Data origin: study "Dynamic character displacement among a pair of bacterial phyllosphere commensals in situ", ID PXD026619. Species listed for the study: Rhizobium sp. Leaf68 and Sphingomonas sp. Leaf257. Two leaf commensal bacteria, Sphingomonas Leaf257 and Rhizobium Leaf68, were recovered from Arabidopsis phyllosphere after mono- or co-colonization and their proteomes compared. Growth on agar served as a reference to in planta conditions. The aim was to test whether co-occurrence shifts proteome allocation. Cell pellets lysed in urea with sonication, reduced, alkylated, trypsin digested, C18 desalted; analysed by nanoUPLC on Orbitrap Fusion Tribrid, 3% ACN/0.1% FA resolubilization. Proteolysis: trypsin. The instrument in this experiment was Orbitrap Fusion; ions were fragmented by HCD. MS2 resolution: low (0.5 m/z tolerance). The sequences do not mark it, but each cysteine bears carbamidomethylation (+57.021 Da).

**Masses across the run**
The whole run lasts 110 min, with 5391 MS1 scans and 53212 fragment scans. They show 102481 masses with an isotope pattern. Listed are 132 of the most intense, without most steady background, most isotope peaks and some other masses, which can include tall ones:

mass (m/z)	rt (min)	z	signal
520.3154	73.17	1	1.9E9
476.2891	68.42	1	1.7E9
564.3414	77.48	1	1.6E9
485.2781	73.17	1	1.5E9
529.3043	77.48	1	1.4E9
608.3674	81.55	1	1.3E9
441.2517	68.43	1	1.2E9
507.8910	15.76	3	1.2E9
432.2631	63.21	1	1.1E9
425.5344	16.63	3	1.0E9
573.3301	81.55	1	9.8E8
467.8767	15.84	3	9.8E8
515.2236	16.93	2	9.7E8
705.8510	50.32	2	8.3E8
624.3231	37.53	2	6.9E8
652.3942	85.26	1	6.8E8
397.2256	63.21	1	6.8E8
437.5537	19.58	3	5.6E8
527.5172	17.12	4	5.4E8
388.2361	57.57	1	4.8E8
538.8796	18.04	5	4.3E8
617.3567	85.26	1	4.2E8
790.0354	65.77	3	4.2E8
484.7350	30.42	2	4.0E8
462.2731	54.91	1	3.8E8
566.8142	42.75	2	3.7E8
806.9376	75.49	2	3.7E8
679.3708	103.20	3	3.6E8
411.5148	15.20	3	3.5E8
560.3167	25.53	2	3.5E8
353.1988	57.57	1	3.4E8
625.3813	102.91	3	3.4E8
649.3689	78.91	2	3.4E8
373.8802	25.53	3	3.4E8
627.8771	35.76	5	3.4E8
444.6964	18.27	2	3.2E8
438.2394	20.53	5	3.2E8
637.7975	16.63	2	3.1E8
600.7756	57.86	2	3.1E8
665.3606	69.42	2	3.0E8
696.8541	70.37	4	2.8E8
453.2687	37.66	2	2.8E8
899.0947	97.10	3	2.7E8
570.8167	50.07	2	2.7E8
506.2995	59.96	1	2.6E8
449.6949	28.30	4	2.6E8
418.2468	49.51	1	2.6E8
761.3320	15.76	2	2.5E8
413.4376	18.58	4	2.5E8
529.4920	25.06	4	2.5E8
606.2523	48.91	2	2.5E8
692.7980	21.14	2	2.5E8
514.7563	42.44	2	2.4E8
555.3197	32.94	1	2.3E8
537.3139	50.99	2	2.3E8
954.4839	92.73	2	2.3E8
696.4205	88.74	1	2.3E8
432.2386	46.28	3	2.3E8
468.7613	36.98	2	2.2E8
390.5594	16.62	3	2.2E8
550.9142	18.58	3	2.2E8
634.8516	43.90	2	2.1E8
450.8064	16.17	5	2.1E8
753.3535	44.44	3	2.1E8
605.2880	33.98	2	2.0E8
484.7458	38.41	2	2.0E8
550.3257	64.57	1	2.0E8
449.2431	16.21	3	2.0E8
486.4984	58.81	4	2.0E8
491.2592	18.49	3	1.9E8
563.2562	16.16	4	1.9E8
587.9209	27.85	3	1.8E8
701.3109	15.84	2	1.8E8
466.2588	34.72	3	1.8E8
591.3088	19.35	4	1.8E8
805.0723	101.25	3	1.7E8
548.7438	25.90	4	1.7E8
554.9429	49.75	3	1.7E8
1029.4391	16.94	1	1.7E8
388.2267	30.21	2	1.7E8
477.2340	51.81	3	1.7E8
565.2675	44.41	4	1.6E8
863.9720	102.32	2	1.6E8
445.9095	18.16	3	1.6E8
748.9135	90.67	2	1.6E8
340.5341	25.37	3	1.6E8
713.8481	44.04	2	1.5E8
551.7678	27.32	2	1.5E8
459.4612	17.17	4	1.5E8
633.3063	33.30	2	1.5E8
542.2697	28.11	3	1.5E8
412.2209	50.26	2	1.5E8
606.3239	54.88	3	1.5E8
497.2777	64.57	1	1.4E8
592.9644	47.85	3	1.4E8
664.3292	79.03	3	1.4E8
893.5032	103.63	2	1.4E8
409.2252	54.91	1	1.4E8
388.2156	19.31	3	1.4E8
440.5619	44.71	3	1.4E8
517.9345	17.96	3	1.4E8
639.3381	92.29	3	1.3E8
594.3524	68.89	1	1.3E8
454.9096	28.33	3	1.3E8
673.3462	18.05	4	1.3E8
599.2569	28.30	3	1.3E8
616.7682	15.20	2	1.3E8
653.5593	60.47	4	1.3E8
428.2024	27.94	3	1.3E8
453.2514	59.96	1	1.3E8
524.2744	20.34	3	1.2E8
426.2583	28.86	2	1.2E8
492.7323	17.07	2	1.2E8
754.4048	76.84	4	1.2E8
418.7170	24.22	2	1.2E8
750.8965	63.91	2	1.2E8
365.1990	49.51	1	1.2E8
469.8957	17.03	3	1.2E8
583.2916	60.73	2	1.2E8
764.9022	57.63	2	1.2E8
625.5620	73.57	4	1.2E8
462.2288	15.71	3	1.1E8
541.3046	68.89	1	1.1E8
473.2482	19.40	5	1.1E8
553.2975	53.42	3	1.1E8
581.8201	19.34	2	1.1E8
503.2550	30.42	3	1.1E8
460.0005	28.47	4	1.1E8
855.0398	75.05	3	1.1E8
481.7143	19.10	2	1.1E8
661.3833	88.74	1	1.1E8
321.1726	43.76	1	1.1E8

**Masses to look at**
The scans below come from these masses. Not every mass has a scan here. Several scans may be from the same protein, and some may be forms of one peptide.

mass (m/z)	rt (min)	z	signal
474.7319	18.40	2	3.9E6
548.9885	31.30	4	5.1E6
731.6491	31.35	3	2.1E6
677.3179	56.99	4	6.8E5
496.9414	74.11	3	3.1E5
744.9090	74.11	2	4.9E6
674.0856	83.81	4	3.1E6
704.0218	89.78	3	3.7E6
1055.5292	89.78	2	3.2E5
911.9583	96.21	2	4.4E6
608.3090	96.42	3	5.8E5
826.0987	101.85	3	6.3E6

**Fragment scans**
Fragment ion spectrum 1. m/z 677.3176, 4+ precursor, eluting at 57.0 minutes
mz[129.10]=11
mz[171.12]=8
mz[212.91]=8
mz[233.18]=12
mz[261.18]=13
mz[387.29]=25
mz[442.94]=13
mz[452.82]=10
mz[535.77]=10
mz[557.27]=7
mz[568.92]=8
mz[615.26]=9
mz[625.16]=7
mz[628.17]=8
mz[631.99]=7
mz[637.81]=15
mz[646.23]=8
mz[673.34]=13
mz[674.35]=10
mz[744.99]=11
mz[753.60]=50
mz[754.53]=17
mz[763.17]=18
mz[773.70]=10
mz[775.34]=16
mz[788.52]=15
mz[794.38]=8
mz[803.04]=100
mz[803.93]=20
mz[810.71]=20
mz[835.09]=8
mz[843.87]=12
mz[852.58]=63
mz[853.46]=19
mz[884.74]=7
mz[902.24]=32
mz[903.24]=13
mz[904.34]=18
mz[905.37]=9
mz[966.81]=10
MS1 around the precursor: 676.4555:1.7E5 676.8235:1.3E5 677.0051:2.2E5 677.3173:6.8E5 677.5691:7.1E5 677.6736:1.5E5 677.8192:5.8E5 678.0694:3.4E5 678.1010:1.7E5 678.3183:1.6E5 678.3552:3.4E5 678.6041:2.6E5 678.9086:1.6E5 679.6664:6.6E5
Candidates, best first:
* CPESTAEEVVVCGRDDEPYRIPK, 0.95
Protein: Secreted protein (HKX05_02370, A0A147HY57, Sphingomonas sanguinis)
Peak labels:
129.10: y1-H2O
387.29: b3 or y6++
452.82: b8++
535.77: y13+++
557.27: b5-H2O
568.92: y14+++
628.17: b6-H2O
646.23: b6
753.60: y12++
773.70: y6
775.34: b7
803.04: y13++
852.58: y14++
884.74: y7-H2O
902.24: y15++
904.34: b8
905.37: b8 M+1
966.81: y16++

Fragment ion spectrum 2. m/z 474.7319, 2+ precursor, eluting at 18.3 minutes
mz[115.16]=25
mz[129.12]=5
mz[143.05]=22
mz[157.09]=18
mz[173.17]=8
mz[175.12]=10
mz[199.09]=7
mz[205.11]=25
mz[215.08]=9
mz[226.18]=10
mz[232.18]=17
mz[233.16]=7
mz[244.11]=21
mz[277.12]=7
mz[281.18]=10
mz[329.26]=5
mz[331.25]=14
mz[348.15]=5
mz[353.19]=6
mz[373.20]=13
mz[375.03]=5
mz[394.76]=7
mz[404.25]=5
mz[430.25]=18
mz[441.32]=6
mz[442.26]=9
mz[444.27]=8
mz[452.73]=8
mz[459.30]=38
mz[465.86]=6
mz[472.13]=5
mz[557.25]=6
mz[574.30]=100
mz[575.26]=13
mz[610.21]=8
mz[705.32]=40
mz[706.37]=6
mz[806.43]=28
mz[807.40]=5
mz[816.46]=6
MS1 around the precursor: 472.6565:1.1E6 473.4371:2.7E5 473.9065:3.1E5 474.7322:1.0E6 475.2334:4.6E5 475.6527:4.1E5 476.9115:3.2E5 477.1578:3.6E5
Candidates, best first:
* AATMDQVGR, 0.99
Protein: Secreted protein (HKX05_02370, A0A147HY57, Sphingomonas sanguinis)
Peak labels:
115.16: a2
143.05: b2
157.09: y1-H2O
175.12: y1
215.08: y2-NH3
226.18: b3-H2O
232.18: y2
244.11: b3
331.25: y3
353.19: y6++
375.03: b4
394.76: y7-H2O++
430.25: y8-H2O++
441.32: y4-H2O
442.26: y4-NH3
459.30: y4
465.86: precursor-H2O++
472.13: b5-H2O
557.25: y5-NH3
574.30: y5
575.26: y5 M+1
705.32: y6
706.37: y6 M+1
806.43: y7
807.40: y7 M+1

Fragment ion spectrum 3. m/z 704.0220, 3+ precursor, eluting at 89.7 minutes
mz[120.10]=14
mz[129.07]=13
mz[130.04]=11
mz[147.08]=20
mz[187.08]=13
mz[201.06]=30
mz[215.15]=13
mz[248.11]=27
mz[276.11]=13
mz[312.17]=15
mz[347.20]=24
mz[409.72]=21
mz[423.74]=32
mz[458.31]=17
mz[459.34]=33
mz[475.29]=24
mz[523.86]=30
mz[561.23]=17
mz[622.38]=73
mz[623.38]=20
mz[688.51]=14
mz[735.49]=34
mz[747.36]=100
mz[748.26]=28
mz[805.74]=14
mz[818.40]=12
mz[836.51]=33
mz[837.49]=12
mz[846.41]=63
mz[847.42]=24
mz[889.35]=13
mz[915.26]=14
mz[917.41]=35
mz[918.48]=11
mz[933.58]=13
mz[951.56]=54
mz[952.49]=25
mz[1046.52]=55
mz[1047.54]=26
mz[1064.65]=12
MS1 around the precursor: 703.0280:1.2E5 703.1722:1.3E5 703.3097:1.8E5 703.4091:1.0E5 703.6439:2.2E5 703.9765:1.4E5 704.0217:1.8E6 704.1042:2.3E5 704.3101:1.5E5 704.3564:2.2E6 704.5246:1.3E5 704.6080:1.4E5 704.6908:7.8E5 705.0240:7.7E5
Candidates, best first:
* MRTGDADVAEIDTLFQVTK, 0.99
Protein: NADH-quinone oxidoreductase subunit F (nuoF, A0A7Y7QS01, Sphingomonas sanguinis)
Peak labels:
120.10: F immonium
129.07: y1-H2O
147.08: y1
248.11: y2
347.20: y3
423.74: b8++
458.31: y4-NH3
459.34: b9++
475.29: y4
523.86: b10++
561.23: b5
622.38: y5
623.38: y5 M+1
688.51: b13++
735.49: y6
747.36: b7
748.26: b7 M+1
818.40: b15++ or a8
836.51: y7
837.49: y7 M+1
846.41: b8
847.42: b8 M+1
917.41: b9
918.48: b9 M+1
933.58: y8-H2O
951.56: y8
952.49: y8 M+1
1046.52: b10
1047.54: b10 M+1
1064.65: y9

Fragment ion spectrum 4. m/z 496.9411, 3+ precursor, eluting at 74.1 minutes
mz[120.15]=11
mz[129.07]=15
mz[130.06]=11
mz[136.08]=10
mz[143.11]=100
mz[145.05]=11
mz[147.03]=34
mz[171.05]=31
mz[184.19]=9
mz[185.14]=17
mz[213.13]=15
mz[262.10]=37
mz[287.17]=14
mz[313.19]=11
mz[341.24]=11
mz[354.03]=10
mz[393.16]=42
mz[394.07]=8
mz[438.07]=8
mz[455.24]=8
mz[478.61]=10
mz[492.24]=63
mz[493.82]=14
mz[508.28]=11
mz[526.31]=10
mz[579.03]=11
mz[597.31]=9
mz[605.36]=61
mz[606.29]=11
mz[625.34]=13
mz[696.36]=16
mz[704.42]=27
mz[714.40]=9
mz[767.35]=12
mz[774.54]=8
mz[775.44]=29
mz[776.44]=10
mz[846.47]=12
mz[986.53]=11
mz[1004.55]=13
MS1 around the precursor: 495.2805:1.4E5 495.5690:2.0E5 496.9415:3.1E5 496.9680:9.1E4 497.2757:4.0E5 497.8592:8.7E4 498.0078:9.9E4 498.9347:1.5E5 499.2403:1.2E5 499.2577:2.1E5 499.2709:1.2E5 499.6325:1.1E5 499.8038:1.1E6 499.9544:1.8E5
Candidates, best first:
* AVGSGLGTAAVIVMDK, 0.99
Protein: NADH-quinone oxidoreductase subunit F (nuoF, A0A7Y7QS01, Sphingomonas sanguinis)
Peak labels:
129.07: y1-H2O
143.11: a2
147.03: y1
171.05: b2
262.10: y2
287.17: a4
313.19: b8-H2O++
393.16: y3
394.07: y3 M+1
492.24: y4
493.82: y10-H2O++
579.03: y12-H2O++
605.36: y5
606.29: y5 M+1
625.34: b8-H2O
696.36: b9-H2O
704.42: y6
714.40: b9
767.35: b10-H2O
775.44: y7
776.44: y7 M+1
846.47: y8
986.53: y10-H2O
1004.55: y10

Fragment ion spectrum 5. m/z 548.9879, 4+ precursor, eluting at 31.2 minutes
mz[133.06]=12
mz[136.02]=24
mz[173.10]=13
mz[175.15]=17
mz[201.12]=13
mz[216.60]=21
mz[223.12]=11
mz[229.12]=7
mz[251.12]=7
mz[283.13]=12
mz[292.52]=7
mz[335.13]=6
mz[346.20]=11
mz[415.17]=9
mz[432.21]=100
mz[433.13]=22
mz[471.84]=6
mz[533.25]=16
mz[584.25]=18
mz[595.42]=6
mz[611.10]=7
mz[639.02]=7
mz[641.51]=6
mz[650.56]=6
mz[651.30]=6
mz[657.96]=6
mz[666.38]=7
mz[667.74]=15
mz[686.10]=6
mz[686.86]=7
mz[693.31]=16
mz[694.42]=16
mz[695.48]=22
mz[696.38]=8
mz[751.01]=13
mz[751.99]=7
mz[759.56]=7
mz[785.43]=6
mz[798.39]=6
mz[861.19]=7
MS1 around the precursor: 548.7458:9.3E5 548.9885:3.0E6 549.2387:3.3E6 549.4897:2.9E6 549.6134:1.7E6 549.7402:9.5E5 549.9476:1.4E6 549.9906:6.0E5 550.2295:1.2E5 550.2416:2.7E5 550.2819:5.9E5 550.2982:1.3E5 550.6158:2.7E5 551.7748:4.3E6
Candidates, best first:
* LSYFYKHESCGQCTPCR, 0.99
Protein: NADH-quinone oxidoreductase subunit F (nuoF, A0A7Y7QS01, Sphingomonas sanguinis)
Peak labels:
136.02: Y immonium
173.10: a2
175.15: y1
201.12: b2
216.60: y3++
335.13: y2
346.20: b3-H2O
415.17: y3-NH3
432.21: y3
433.13: y3 M+1
533.25: y4
686.86: b11++
693.31: y5
751.01: b12++
785.43: b6-NH3

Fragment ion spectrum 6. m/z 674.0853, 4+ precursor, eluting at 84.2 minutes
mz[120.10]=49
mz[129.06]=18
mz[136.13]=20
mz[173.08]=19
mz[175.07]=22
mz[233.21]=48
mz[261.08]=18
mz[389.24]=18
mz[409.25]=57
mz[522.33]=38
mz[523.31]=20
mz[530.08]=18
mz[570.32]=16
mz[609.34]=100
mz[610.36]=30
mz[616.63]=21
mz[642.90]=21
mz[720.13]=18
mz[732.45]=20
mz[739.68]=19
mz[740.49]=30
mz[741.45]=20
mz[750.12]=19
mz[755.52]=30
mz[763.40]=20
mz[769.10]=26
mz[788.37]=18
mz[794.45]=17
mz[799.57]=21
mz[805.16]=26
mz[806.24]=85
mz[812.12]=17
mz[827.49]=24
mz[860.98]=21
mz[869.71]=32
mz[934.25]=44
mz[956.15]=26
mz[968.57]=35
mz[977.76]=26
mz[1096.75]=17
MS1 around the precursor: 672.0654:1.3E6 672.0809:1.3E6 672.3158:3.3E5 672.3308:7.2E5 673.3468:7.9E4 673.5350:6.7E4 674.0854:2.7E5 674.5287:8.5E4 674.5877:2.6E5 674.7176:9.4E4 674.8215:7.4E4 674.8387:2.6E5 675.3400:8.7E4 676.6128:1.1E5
Candidates, best first:
* LFQISGHVDRPCVVEESMSISFR, 0.99
Protein: NADH-quinone oxidoreductase subunit F (nuoF, A0A7Y7QS01, Sphingomonas sanguinis)
Peak labels:
120.10: F immonium
175.07: y1
233.21: a2
261.08: b2
389.24: b3
409.25: y3
522.33: y4
609.34: y5
610.36: y5 M+1
740.49: y6
755.52: b13++ or a7
769.10: y20+++
805.16: b14++
812.12: y21+++
827.49: y7
869.71: b15++
934.25: b16++
956.15: y16++
968.57: b17-H2O++
977.76: b17++
1096.75: y19++

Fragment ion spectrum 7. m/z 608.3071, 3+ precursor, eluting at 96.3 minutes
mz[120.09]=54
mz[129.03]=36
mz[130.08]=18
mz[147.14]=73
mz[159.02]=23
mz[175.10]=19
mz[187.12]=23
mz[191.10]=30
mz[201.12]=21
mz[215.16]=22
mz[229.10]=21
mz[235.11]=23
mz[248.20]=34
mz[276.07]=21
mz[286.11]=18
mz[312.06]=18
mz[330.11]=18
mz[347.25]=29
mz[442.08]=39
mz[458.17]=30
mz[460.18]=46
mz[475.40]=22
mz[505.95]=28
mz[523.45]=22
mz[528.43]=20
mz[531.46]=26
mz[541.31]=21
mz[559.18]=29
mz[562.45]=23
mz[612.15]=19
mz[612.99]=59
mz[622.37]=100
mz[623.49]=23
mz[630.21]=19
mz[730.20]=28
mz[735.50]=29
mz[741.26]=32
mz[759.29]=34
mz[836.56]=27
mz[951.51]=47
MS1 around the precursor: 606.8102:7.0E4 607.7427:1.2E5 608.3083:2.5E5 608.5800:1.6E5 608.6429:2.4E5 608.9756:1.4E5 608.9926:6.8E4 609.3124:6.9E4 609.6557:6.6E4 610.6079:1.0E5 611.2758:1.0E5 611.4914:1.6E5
Against scan 3, this peptide measures about 287.14 Da lighter. Recurring here: that scan's y1, y2, y3, y4, y5, y6, y7 and y8. Shifted by that mass: that scan's b7 to 460.18 (b5 here), b8 to 559.18 (b6 here), b9 to 630.21 (b7 here), b10 to 759.29 (b8 here).
Candidates, best first:
* TGDADVAEIDTLFQVTK, 0.99
Protein: NADH-quinone oxidoreductase subunit F (nuoF, A0A7Y7QS01, Sphingomonas sanguinis)
Peak labels:
120.09: F immonium
129.03: y1-H2O
147.14: y1
159.02: b2
248.20: y2
347.25: y3
442.08: b5-H2O
460.18: b5
475.40: y4
541.31: b6-H2O
559.18: b6
622.37: y5
623.49: y5 M+1
630.21: b7
735.50: y6
759.29: b8
836.56: y7
951.51: y8

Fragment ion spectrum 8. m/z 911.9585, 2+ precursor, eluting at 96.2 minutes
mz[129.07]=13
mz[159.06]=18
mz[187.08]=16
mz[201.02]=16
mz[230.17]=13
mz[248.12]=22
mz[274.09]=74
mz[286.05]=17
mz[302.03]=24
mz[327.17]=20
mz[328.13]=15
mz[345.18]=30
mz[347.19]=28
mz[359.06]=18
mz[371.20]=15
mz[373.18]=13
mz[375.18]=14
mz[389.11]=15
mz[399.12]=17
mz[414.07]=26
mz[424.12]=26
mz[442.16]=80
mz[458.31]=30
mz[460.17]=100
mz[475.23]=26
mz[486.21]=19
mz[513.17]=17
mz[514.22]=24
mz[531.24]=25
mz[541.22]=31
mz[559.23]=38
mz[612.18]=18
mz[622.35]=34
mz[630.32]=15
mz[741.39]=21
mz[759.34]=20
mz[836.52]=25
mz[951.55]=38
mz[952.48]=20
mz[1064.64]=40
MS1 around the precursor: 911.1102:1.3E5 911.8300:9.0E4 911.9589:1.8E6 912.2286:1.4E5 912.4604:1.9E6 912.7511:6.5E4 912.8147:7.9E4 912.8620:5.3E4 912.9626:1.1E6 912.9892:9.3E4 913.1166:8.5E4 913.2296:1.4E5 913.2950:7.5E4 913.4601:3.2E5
The same neutral mass as scan 7, at another charge and at about the same time. Shared peaks include scan 7's b7, b8, y2, y3, y4, y5, y7 and y8.
Candidates, best first:
* TGDADVAEIDTLFQVTK, 0.99
Protein: NADH-quinone oxidoreductase subunit F (nuoF, A0A7Y7QS01, Sphingomonas sanguinis)
Peak labels:
129.07: y1-H2O
159.06: b2
230.17: y2-H2O
248.12: y2
274.09: b3
327.17: b4-H2O
345.18: b4
347.19: y3
442.16: b5-H2O
458.31: y4-NH3
460.17: b5
475.23: y4
531.24: a6
541.22: b6-H2O
559.23: b6
612.18: b7-H2O
622.35: y5
630.32: b7
741.39: b8-H2O
759.34: b8
836.52: y7
951.55: y8
952.48: y8 M+1
1064.64: y9

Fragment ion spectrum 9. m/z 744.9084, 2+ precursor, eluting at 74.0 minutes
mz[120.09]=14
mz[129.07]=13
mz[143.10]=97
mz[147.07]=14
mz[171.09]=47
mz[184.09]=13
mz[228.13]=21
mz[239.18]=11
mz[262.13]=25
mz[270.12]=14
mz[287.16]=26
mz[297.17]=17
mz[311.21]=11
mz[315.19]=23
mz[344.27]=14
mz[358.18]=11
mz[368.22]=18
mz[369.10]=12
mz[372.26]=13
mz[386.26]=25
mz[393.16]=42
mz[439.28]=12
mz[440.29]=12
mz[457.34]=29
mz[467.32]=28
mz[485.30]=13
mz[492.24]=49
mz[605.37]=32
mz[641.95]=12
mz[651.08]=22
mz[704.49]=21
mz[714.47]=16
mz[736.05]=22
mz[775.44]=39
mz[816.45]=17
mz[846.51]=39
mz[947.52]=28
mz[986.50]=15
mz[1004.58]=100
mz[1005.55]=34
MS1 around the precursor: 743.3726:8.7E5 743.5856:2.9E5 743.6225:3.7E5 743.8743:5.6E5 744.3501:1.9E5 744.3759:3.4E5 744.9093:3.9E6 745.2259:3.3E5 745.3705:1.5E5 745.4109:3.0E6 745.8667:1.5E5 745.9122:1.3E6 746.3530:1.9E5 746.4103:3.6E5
The same neutral mass as scan 4, in a different charge state and at about the same time. Shared peaks include that scan's y2, y3, y4, y5, y6, y7, y8 and y10.
Candidates, best first:
* AVGSGLGTAAVIVMDK, 0.99
Protein: NADH-quinone oxidoreductase subunit F (nuoF, A0A7Y7QS01, Sphingomonas sanguinis)
Peak labels:
129.07: y1-H2O
143.10: a2
147.07: y1
171.09: b2
228.13: b3
262.13: y2
287.16: a4
297.17: b4-H2O
315.19: b4
344.27: a5
372.26: b5
393.16: y3
457.34: a6
467.32: b6-H2O
485.30: b6
492.24: y4
605.37: y5
704.49: y6
714.47: b9
736.05: precursor-H2O++
775.44: y7
846.51: y8
947.52: y9
986.50: y10-H2O
1004.58: y10
1005.55: y10 M+1

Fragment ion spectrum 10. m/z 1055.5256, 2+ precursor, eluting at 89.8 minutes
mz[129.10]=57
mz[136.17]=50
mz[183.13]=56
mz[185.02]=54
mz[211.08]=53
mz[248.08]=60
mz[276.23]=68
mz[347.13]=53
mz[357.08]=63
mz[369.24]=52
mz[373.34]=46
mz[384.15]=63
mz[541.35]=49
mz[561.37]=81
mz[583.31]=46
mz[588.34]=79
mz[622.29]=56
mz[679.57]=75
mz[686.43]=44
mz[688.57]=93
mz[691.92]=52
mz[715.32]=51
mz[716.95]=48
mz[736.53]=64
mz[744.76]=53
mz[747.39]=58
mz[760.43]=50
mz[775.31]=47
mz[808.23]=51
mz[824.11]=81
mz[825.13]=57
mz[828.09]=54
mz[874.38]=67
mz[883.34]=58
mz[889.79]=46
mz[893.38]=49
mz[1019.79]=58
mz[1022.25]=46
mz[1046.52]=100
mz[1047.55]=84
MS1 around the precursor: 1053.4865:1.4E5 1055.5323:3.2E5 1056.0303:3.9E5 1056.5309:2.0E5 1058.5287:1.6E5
Same neutral mass as scan 3, in a different charge state and at about the same time. Recurring here: scan 3's b5, b7, y2, y3 and y5.
Candidates, best first:
* MRTGDADVAEIDTLFQVTK, 0.90
Protein: NADH-quinone oxidoreductase subunit F (nuoF, A0A7Y7QS01, Sphingomonas sanguinis)
Peak labels:
129.10: y1-H2O
248.08: y2
347.13: y3
561.37: b5
622.29: y5
747.39: b7

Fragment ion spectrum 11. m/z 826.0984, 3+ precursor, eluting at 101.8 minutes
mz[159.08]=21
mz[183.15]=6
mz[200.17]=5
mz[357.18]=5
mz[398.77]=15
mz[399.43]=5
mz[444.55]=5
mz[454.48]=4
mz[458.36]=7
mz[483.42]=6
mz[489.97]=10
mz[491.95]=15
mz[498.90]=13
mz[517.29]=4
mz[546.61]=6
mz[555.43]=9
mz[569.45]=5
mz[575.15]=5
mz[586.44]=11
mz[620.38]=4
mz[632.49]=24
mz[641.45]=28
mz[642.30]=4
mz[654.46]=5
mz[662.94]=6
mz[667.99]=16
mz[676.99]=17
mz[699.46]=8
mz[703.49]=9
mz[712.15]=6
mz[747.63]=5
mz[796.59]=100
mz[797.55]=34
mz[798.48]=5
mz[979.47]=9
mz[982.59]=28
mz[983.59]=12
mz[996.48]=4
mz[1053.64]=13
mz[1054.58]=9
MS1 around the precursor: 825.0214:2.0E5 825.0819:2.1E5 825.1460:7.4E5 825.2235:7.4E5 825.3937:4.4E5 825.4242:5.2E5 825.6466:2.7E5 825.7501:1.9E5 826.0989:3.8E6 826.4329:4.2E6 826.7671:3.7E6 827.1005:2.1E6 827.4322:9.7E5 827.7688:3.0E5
Candidates, best first:
* QVEGHTICALGDAAAWPIQGLIR, 0.99
Protein: NADH-quinone oxidoreductase subunit F (nuoF, A0A7Y7QS01, Sphingomonas sanguinis)
Peak labels:
159.08: W immonium
200.17: a2
357.18: b3
398.77: y7++
458.36: y4
491.95: y8++
498.90: b9++
555.43: b10++
569.45: y5-NH3
586.44: y5
632.49: b12-H2O++
641.45: b12++
667.99: b13-H2O++
676.99: b13++
699.46: y6
703.49: b14-H2O++
796.59: y7
797.55: y7 M+1
979.47: b9-NH3
982.59: y8
983.59: y8 M+1
996.48: b9
1053.64: y9
1054.58: y9 M+1

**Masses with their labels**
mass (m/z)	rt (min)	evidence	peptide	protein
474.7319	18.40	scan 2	AATMDQVGR	Secreted protein (A0A147HY57)
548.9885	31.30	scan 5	LSYFYKHESCGQCTPCR	nuoF
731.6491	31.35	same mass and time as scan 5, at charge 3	LSYFYKHESCGQCTPCR	nuoF
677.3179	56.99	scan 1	CPESTAEEVVVCGRDDEPYRIPK	Secreted protein (A0A147HY57)
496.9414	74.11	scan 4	AVGSGLGTAAVIVMDK	nuoF
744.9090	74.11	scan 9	AVGSGLGTAAVIVMDK	nuoF
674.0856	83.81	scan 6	LFQISGHVDRPCVVEESMSISFR	nuoF
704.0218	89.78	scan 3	MRTGDADVAEIDTLFQVTK	nuoF
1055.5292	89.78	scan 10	MRTGDADVAEIDTLFQVTK	nuoF
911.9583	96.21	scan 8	TGDADVAEIDTLFQVTK	nuoF
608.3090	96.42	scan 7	TGDADVAEIDTLFQVTK	nuoF
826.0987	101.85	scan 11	QVEGHTICALGDAAAWPIQGLIR	nuoF

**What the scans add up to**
- Scans 1 and 2: 2 peptides of Secreted protein (HKX05_02370, A0A147HY57, Sphingomonas sanguinis). These scans cover residues 48-70 and 89-97 of its 144 residues.
- Scans 3, 4, 5, 6, 7, 8, 9, 10 and 11: 6 peptides of NADH-quinone oxidoreductase subunit F (nuoF, A0A7Y7QS01, Sphingomonas sanguinis). These scans cover residues 243-265, 312-327, 338-354 and 367-408 of its 436 residues.